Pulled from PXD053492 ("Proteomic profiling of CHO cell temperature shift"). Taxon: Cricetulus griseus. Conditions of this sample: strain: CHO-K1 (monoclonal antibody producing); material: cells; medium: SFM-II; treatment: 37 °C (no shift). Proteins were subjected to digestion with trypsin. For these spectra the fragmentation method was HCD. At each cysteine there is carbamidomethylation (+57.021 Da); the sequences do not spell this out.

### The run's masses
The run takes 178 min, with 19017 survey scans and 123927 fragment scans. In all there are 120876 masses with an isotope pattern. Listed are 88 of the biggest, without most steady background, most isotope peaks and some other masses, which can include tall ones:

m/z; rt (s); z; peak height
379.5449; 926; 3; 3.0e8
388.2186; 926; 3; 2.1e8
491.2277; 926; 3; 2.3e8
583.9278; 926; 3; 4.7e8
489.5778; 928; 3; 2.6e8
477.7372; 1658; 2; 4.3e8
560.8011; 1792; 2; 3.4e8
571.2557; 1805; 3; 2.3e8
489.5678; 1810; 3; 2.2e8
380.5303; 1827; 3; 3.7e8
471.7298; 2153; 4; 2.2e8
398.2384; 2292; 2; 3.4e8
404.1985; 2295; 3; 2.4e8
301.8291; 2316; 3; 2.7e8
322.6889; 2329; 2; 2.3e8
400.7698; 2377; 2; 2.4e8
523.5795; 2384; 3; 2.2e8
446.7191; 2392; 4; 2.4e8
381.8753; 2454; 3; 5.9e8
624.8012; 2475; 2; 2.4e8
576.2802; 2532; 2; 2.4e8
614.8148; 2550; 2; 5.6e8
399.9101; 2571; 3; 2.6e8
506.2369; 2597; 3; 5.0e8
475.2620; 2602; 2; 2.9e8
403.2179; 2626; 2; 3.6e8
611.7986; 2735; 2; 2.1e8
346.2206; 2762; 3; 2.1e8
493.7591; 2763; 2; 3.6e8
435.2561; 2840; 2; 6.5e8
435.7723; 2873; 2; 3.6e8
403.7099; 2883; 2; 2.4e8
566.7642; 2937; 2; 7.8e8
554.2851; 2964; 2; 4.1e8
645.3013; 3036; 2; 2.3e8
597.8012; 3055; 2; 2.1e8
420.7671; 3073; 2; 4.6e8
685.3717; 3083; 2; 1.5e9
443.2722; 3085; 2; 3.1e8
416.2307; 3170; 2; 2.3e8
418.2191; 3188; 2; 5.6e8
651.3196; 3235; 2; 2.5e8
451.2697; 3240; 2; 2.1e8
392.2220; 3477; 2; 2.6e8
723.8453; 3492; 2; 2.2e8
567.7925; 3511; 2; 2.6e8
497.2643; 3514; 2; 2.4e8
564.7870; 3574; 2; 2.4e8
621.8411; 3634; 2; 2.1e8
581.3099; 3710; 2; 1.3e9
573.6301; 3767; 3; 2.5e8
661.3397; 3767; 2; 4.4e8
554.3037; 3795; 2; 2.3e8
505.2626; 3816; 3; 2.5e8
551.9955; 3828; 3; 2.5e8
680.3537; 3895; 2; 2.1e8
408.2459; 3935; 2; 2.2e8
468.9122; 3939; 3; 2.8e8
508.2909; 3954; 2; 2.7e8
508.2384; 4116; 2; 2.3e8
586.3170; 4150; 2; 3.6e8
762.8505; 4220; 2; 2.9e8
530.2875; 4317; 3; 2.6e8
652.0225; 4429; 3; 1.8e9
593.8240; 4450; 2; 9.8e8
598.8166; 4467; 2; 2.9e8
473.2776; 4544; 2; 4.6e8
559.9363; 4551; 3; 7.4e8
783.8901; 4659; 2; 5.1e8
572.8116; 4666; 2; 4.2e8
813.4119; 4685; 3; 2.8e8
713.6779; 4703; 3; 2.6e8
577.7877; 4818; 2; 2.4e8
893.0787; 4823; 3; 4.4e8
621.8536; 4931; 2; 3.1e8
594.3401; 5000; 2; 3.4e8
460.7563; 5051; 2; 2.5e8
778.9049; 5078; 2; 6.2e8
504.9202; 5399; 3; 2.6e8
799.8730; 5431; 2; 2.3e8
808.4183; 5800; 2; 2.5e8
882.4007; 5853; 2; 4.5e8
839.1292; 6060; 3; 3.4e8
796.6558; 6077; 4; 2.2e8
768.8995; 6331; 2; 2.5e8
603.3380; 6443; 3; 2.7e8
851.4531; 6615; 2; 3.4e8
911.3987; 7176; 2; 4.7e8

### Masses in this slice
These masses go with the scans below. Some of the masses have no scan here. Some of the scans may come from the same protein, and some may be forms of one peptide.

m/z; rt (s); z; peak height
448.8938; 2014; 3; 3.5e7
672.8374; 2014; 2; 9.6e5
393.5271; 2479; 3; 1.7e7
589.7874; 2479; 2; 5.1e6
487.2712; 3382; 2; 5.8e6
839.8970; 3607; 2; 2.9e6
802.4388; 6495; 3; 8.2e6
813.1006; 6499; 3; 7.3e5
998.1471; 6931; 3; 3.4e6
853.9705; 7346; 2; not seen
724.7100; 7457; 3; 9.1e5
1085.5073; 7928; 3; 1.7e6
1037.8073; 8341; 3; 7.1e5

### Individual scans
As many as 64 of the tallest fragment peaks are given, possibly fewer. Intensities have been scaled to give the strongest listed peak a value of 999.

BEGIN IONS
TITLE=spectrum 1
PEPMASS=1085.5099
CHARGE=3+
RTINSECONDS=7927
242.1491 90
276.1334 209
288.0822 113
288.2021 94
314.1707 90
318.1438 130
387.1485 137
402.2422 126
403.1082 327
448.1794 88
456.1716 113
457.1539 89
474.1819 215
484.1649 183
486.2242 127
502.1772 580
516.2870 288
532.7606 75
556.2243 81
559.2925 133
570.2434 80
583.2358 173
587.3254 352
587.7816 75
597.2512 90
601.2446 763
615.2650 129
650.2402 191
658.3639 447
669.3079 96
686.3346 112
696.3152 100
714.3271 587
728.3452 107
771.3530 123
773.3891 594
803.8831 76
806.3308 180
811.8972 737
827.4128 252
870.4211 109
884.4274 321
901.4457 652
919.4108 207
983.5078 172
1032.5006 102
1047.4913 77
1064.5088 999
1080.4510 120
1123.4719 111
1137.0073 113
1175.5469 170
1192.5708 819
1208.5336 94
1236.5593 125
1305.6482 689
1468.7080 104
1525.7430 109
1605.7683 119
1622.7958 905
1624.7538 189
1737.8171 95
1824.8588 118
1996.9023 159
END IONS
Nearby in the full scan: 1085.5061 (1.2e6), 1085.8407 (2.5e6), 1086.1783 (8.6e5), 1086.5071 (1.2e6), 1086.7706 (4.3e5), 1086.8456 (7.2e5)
Fragment annotation: 288.2021: y2 | 402.2422: y3 | 516.2870: y4 | 587.3254: y5 | 658.3639: y6 | 773.3891: y7 | 901.4457: y8 | 1064.5088: y9 | 532.7606: y9(2+) | 1192.5708: y10 | 1305.6482: y11 | 1468.7080: y12 | 1525.7430: y13 | 1622.7958: y14 | 811.8972: y14(2+) | 1737.8171: y15 | 1824.8588: y16 | 1996.9023: y18 | 288.0822: b3 | 403.1082: b4 | 502.1772: b5 | 601.2446: b6 | 714.3271: b7 | 827.4128: b8 | 884.4274: b9 | 983.5078: b10 | 1047.4913: y9-NH3 | 1175.5469: y10-NH3 | 587.7816: y10-H2O(2+) | 1605.7683: y14-NH3 | 484.1649: b5-H2O | 583.2358: b6-H2O | 696.3152: b7-H2O | 474.1819: a5 | 686.3346: a7 | 242.1491: internal LQ | 276.1334: internal FQ | 314.1707: internal DVV | 318.1438: internal PGY | 387.1485: internal GDDV | 448.1794: internal FQGD
Best candidate: DGDDVVIIGVFQGDSDPGYLQYQDAANNLR
Confidence in the match: 99%
Lower-ranked matches: none

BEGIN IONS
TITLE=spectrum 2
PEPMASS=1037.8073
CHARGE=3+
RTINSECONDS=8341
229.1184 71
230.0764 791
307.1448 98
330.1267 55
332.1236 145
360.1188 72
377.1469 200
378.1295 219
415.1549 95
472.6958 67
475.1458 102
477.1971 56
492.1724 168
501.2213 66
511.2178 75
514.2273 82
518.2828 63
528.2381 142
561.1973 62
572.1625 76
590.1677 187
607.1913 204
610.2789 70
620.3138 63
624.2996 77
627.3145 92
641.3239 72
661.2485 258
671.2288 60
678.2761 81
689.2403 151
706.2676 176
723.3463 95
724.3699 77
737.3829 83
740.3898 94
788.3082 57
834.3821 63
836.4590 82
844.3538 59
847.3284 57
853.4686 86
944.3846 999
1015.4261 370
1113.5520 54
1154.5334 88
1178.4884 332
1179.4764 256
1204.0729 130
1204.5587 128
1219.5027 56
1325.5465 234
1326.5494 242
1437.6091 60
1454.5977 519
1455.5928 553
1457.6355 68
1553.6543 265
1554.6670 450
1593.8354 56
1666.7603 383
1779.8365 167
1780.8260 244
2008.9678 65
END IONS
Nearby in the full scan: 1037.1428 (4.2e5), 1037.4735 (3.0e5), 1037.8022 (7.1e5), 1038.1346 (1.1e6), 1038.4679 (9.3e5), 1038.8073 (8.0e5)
Fragment annotation: 307.1448: y2 | 501.2213: y4 | 661.2485: y5 | 847.3284: y6 | 944.3846: y7 | 472.6958: y7(2+) | 1015.4261: y8 | 1178.4884: y9 | 1325.5465: y10 | 1454.5977: y11 | 1553.6543: y12 | 1666.7603: y13 | 1779.8365: y14 | 230.0764: b2 | 377.1469: b3 | 492.1724: b4 | 607.1913: b5 | 706.2676: b6 | 1219.5027: b11 | 360.1188: b3-NH3 | 475.1458: b4-NH3 | 590.1677: b5-NH3 | 689.2403: b6-NH3 | 788.3082: b7-NH3 | 678.2761: a6 | 229.1184: internal DI | 330.1267: internal DDV | 378.1295: internal FDD | 415.1549: internal NNAD | 477.1971: internal FDDV | 511.2178: internal EFYA | 1326.5494: y10 iso1 | 1455.5928: y11 iso1 | 1554.6670: y12 iso1 | 1780.8260: y14 iso1
Best candidate: DNFDDVVNNADIILVEFYAPWCGHCK
Confidence in the match: 90%
Lower-ranked matches: none

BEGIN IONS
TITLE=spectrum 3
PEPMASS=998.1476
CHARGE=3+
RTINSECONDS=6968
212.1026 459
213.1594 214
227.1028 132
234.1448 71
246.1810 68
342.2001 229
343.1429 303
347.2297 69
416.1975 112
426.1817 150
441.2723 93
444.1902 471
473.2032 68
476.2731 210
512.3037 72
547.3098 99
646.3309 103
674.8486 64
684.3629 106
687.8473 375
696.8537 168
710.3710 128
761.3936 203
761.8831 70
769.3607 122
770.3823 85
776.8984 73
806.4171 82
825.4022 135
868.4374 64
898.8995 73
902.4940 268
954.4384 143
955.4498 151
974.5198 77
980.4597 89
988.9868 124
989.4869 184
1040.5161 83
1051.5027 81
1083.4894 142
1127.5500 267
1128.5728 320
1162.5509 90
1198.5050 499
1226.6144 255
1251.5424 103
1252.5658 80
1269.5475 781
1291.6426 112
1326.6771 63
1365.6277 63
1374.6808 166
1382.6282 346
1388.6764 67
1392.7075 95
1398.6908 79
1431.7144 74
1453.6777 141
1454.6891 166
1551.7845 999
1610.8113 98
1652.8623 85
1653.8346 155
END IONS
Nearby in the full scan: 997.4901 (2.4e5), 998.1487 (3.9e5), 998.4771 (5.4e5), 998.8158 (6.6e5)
Fragment annotation: 246.1810: y2 | 476.2731: y4 | 547.3098: y5 | 710.3710: y6 | 825.4022: y7 | 954.4384: y8 | 1083.4894: y9 | 1198.5050: y10 | 1269.5475: y11 | 1382.6282: y12 | 1453.6777: y13 | 213.1594: b2 | 342.2001: b3 | 441.2723: b4 | 512.3037: b5 | 902.4940: b8 | 1128.5728: b10 | 1291.6426: b11 | 646.3309: b11(2+) | 1392.7075: b12 | 696.8537: b12(2+) | 770.3823: b13(2+) | 1610.8113: b14 | 1251.5424: y11-H2O | 1365.6277: y12-NH3 | 1374.6808: b12-H2O | 687.8473: b12-H2O(2+) | 761.3936: b13-H2O(2+) | 761.8831: b13-NH3(2+) | 227.1028: internal PE | 955.4498: y8 iso1 | 1454.6891: y13 iso1
Best candidate: VLEVAKDFPEYTFAIADEEDYATEVK
Confidence in the match: 99%
Lower-ranked matches: none

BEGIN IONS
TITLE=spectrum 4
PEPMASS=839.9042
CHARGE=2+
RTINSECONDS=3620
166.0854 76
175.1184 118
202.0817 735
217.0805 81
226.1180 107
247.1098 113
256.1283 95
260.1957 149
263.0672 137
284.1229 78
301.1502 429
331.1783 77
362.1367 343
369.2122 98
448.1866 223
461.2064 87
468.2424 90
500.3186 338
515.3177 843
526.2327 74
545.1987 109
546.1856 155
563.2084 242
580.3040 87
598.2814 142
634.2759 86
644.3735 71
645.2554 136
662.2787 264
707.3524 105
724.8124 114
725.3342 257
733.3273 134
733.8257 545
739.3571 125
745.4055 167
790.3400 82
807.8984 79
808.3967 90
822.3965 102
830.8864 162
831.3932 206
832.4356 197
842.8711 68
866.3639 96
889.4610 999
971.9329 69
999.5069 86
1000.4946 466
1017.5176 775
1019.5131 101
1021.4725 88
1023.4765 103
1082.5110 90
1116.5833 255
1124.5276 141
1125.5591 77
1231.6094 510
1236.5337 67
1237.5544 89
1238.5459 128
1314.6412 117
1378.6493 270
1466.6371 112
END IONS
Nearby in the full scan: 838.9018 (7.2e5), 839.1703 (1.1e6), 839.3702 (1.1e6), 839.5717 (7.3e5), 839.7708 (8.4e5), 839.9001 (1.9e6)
Fragment annotation: 260.1957: y2 | 515.3177: y5 | 745.4055: y7 | 832.4356: y8 | 889.4610: y9 | 1017.5176: y10 | 1116.5833: y11 | 1231.6094: y12 | 1378.6493: y13 | 739.3571: y14(2+) | 202.0817: b2 | 301.1502: b3 | 448.1866: b4 | 563.2084: b5 | 662.2787: b6 | 790.3400: b7 | 999.5069: y10-H2O | 1000.4946: y10-NH3 | 1314.6412: y13-CH4SO | 284.1229: b3-NH3 | 545.1987: b5-H2O | 546.1856: b5-NH3 | 598.2814: b6-CH4SO | 645.2554: b6-NH3 | 807.8984: prec-CH4SO(2+) | 830.8864: prec-H2O(2+) | 831.3932: prec-NH3(2+) | 247.1098: internal VM[Oxidation] | 256.1283: internal PSA | 263.0672: internal M[Oxidation]D | 362.1367: internal VM[Oxidation]D | 369.2122: internal PSAI | 461.2064: internal VM[Oxidation]DV | 808.3967: prec-CH4SO(2+) iso1
Best candidate: SNVM[Oxidation]DVQGSTEPSAIK
Confidence in the match: 90%
Lower-ranked matches: none

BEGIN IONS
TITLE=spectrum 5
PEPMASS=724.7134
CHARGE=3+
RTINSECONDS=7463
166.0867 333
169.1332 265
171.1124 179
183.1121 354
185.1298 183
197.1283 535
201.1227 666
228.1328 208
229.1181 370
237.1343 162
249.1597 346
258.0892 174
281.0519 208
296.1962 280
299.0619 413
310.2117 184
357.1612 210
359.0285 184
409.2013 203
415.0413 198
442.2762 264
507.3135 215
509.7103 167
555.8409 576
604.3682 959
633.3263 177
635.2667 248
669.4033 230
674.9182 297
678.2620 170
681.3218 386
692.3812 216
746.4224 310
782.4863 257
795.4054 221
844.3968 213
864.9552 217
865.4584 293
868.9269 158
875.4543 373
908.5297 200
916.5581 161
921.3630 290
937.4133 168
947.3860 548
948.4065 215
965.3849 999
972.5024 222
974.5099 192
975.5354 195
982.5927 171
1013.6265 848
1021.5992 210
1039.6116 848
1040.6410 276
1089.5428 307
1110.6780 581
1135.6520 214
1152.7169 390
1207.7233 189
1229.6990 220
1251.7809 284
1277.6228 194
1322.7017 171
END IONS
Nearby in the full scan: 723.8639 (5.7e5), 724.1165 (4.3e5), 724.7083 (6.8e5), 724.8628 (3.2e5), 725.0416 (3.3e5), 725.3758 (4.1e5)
Fragment annotation: 916.5581: y8 | 1013.6265: y9 | 507.3135: y9(2+) | 1110.6780: y10 | 555.8409: y10(2+) | 1207.7233: y11 | 604.3682: y11(2+) | 864.9552: y15(2+) | 972.5024: y17(2+) | 229.1181: b2 | 678.2620: b6 | 965.3849: b8 | 947.3860: b8-H2O | 201.1227: a2 | 865.4584: y15(2+) iso1
Best candidate: EVSQPDWTPPPEVTLLLTK with a sodium ion in place of a proton (+21.982 Da); the site is not settled
Confidence in the match: 40%
Lower-ranked matches: none

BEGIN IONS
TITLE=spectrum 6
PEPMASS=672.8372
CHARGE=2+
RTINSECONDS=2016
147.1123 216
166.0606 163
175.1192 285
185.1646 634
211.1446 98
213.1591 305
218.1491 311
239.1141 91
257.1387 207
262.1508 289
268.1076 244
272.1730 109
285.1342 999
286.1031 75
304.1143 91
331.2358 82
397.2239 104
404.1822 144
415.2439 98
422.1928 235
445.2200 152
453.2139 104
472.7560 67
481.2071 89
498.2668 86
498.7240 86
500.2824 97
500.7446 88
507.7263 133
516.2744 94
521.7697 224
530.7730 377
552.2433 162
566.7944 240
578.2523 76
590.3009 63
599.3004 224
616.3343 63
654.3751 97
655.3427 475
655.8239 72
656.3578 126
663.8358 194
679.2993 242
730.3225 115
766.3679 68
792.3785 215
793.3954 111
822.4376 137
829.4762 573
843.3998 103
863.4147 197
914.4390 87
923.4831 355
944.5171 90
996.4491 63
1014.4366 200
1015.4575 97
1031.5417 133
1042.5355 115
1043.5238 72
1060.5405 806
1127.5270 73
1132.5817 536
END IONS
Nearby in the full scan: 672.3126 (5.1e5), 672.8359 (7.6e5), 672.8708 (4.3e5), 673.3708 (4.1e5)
Fragment annotation: 147.1123: y1 | 218.1491: y2 | 331.2358: y3 | 822.4376: y7 | 923.4831: y8 | 1060.5405: y9 | 530.7730: y9(2+) | 599.3004: y10(2+) | 285.1342: b2 | 422.1928: b3 | 1014.4366: b8 | 507.7263: b8(2+) | 1127.5270: b9 | 1042.5355: y9-H2O | 1043.5238: y9-NH3 | 521.7697: y9-H2O(2+) | 590.3009: y10-H2O(2+) | 404.1822: b3-H2O | 498.7240: b8-H2O(2+) | 257.1387: a2 | 663.8358: prec-H2O(2+) | 239.1141: internal HT
Best candidate: FHHTFNTEIAK
Confidence in the match: 99%
Lower-ranked matches: none

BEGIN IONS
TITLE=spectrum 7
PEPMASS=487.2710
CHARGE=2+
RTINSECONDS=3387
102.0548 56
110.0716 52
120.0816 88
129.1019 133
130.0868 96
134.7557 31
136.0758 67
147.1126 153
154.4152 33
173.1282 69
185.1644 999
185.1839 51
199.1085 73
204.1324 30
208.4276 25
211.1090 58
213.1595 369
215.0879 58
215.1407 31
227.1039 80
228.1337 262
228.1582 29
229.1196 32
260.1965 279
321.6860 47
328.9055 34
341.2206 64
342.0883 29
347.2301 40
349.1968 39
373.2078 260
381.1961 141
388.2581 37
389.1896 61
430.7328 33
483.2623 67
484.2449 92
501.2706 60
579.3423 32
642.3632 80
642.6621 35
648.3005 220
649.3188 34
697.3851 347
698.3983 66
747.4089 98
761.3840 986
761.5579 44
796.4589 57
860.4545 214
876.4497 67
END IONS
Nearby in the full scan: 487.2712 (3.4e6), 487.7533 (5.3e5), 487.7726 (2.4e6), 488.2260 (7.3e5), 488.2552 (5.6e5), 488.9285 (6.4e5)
Fragment annotation: 147.1126: y1 | 373.2078: y3 | 501.2706: y4 | 648.3005: y5 | 761.3840: y6 | 381.1961: y6(2+) | 860.4545: y7 | 430.7328: y7(2+) | 213.1595: b2 | 129.1019: y1-H2O | 130.0868: y1-NH3 | 484.2449: y4-NH3 | 697.3851: y6-CH4SO | 349.1968: y6-CH4SO(2+) | 796.4589: y7-CH4SO | 185.1644: a2 | 199.1085: internal PE-CO | 227.1039: internal PE | 102.0548: imm E
Best candidate: LVLM[Oxidation]QPEK
Confidence in the match: 99%
Lower-ranked matches: none

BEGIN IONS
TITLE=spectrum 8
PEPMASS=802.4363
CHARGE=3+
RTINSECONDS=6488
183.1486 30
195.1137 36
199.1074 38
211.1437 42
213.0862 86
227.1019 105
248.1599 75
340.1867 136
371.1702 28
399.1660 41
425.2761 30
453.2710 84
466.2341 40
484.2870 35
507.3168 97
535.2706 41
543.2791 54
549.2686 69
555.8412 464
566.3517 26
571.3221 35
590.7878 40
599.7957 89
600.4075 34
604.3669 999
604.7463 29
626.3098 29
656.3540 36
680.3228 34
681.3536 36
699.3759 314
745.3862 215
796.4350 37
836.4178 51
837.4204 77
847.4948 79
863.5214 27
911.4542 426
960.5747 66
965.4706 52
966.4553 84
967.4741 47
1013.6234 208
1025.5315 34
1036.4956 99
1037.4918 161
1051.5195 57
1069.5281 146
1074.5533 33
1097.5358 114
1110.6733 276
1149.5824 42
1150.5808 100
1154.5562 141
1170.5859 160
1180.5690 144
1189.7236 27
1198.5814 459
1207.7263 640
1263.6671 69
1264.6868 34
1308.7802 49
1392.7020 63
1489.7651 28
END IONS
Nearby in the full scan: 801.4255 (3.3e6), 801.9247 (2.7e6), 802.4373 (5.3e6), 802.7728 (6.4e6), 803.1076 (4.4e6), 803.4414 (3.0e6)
Fragment annotation: 248.1599: y2 | 1013.6234: y9 | 507.3168: y9(2+) | 1110.6733: y10 | 555.8412: y10(2+) | 1207.7263: y11 | 604.3669: y11(2+) | 1308.7802: y12 | 484.2870: b4 | 571.3221: b5 | 699.3759: b6 | 796.4350: b7 | 911.4542: b8 | 1097.5358: b9 | 549.2686: b9(2+) | 1198.5814: b10 | 599.7957: b10(2+) | 1392.7020: b12 | 1189.7236: y11-H2O | 1180.5690: b10-H2O | 590.7878: b10-H2O(2+) | 1170.5859: a10 | 195.1137: internal PP | 199.1074: internal TP | 213.0862: internal PD | 227.1019: internal PE | 399.1660: internal PDW
Best candidate: VREVSQPDWTPPPEVTLLLTK
Confidence in the match: 99%
Lower-ranked matches: none
Another precursor seems to contribute: IPELLAEGVVDSMTK/2 at m/z 801.42, with 211.1437: b2 | 340.1867: b3 | 453.2710: b4 | 466.2341: y4 | 566.3517: b5 | 680.3228: y6 | 836.4178: y8 | 1036.4956: y10 | 1149.5824: y11

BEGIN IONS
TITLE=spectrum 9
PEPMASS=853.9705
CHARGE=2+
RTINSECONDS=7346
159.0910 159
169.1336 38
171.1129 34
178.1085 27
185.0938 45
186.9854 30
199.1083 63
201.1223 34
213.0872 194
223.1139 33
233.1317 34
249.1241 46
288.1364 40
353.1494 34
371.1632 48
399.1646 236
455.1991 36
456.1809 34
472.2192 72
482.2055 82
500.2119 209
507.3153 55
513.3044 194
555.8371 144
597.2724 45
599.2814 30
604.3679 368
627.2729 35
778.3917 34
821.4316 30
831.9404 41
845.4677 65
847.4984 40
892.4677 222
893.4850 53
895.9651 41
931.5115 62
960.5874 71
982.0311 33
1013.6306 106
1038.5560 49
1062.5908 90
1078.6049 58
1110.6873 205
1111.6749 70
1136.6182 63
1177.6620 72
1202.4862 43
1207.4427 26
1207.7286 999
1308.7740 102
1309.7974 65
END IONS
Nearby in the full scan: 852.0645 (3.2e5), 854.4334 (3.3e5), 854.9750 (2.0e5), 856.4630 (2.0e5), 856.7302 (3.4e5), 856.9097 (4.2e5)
Against scan 8, this peptide measures about 698.36 Da lighter. The peaks in common include that scan's y9, y9(2+), y10, y10(2+), y11, y11(2+) and y12. Moved by the same mass: that scan's b8 to 213.0872 (b2 here), b9 to 399.1646 (b3 here), b10 to 500.2119 (b4 here).
Fragment annotation: 1013.6306: y9 | 507.3153: y9(2+) | 1110.6873: y10 | 555.8371: y10(2+) | 1207.7286: y11 | 604.3679: y11(2+) | 1308.7740: y12 | 213.0872: b2 | 399.1646: b3 | 500.2119: b4 | 597.2724: b5 | 482.2055: b4-H2O | 185.0938: a2 | 472.2192: a4 | 845.4677: prec-NH3(2+) | 171.1129: internal TP-CO | 199.1083: internal TP | 201.1223: internal VT | 288.1364: internal WT | 159.0910: imm W
Best candidate: PDWTPPPEVTLLLTK
Confidence in the match: 90%
Lower-ranked matches: none

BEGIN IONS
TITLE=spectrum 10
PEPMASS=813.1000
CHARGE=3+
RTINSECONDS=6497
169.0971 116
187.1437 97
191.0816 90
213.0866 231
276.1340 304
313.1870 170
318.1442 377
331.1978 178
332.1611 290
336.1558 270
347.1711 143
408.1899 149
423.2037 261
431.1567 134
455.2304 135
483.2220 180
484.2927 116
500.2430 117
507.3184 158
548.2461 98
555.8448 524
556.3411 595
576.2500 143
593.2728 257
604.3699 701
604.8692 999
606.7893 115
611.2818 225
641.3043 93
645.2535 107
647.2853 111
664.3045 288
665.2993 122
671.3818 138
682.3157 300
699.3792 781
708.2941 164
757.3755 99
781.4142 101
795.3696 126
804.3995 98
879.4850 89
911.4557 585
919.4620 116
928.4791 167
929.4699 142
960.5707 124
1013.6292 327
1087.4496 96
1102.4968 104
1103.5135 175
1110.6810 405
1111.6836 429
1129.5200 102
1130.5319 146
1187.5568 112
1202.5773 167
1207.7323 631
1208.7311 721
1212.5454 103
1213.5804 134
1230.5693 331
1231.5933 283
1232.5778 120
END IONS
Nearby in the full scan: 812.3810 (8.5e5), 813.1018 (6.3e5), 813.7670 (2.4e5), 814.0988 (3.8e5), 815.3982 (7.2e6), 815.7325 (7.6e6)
Fragment annotation: 1013.6292: y9 | 507.3184: y9(2+) | 1110.6810: y10 | 555.8448: y10(2+) | 1207.7323: y11 | 604.3699: y11(2+) | 484.2927: b4 | 699.3792: b6 | 911.4557: b8 | 1129.5200: b9 | 1230.5693: b10 | 1212.5454: b10-H2O | 606.7893: b10-H2O(2+) | 671.3818: a6 | 1202.5773: a10 | 431.1567: internal PDW[Dioxidation] | 556.3411: y10(2+) iso1 | 604.8692: y11(2+) iso1 | 1111.6836: y10 iso1 | 1208.7311: y11 iso1
Best candidate: VREVSQPDW[Dioxidation]TPPPEVTLLLTK
Confidence in the match: 40%
Lower-ranked matches: none

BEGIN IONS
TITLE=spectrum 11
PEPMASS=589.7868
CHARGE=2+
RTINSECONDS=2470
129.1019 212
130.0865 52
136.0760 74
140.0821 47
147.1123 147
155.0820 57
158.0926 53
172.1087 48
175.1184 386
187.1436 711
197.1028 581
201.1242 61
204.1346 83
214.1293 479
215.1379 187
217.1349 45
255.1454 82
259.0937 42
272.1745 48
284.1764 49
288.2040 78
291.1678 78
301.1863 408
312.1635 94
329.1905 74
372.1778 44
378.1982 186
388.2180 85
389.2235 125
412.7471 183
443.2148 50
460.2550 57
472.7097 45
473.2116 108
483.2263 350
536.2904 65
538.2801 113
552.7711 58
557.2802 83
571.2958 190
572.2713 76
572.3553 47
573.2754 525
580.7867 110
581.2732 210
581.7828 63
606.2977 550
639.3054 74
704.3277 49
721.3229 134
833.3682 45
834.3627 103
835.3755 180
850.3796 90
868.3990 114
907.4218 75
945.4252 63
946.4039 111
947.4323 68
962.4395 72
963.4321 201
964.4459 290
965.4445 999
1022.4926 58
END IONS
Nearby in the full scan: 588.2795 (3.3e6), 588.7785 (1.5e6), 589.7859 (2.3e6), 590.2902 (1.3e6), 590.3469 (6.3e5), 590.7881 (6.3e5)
Fragment annotation: 175.1184: y1 | 272.1745: y2 | 329.1905: y3 | 606.2977: y5 | 721.3229: y6 | 868.3990: y7 | 965.4445: y8 | 483.2263: y8(2+) | 214.1293: b2 | 573.2754: b5 | 850.3796: b7 | 158.0926: y1-NH3 | 255.1454: y2-NH3 | 312.1635: y3-NH3 | 947.4323: y8-H2O | 197.1028: b2-NH3 | 580.7867: prec-H2O(2+) | 581.2732: prec-NH3(2+) | 155.0820: internal GP | 136.0760: imm Y
Best candidate: GRPFDYNGPR
Confidence in the match: 99%
Lower-ranked matches: none

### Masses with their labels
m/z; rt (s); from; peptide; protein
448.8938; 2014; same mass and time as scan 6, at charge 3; FHHTFNTEIAK; Protein disulfide-isomerase (A0A061HWS2)
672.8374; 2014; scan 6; FHHTFNTEIAK; Protein disulfide-isomerase (A0A061HWS2)
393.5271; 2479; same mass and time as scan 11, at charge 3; GRPFDYNGPR; Protein disulfide-isomerase (A0A061HWS2)
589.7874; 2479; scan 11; GRPFDYNGPR; Protein disulfide-isomerase (A0A061HWS2)
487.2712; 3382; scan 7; LVLM[Oxidation]QPEK; Protein disulfide-isomerase (A0A061HWS2)
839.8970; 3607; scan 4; SNVM[Oxidation]DVQGSTEPSAIK; Protein disulfide-isomerase (A0A061HWS2)
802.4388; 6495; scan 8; VREVSQPDWTPPPEVTLLLTK; Protein disulfide-isomerase (A0A061HWS2)
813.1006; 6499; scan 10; VREVSQPDW[Dioxidation]TPPPEVTLLLTK (only a guess); Protein disulfide-isomerase (A0A061HWS2), if the peptide is right
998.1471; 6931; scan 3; VLEVAKDFPEYTFAIADEEDYATEVK; Protein disulfide-isomerase (A0A061HWS2)
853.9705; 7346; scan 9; PDWTPPPEVTLLLTK; Protein disulfide-isomerase (A0A061HWS2)
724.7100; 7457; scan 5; EVSQPDWTPPPEVTLLLTK plus a sodium ion in place of a proton (+21.982 Da), site not determined (only a guess); Protein disulfide-isomerase (A0A061HWS2), if the peptide is right
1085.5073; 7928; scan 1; DGDDVVIIGVFQGDSDPGYLQYQDAANNLR; Protein disulfide-isomerase (A0A061HWS2)
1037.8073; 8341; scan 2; DNFDDVVNNADIILVEFYAPWCGHCK; Protein disulfide-isomerase (A0A061HWS2)

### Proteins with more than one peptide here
- Scans 1, 2, 3, 4, 6, 7, 8, 9 and 11: 9 peptides of Protein disulfide-isomerase (H671_8g19557, A0A061HWS2). These scans cover residues 889-935, 986-995, 1027-1056, 1061-1071, 1080-1087, 1096-1111 and 1163-1188 of its 1370 residues. Scans 5 and 10 may belong here too.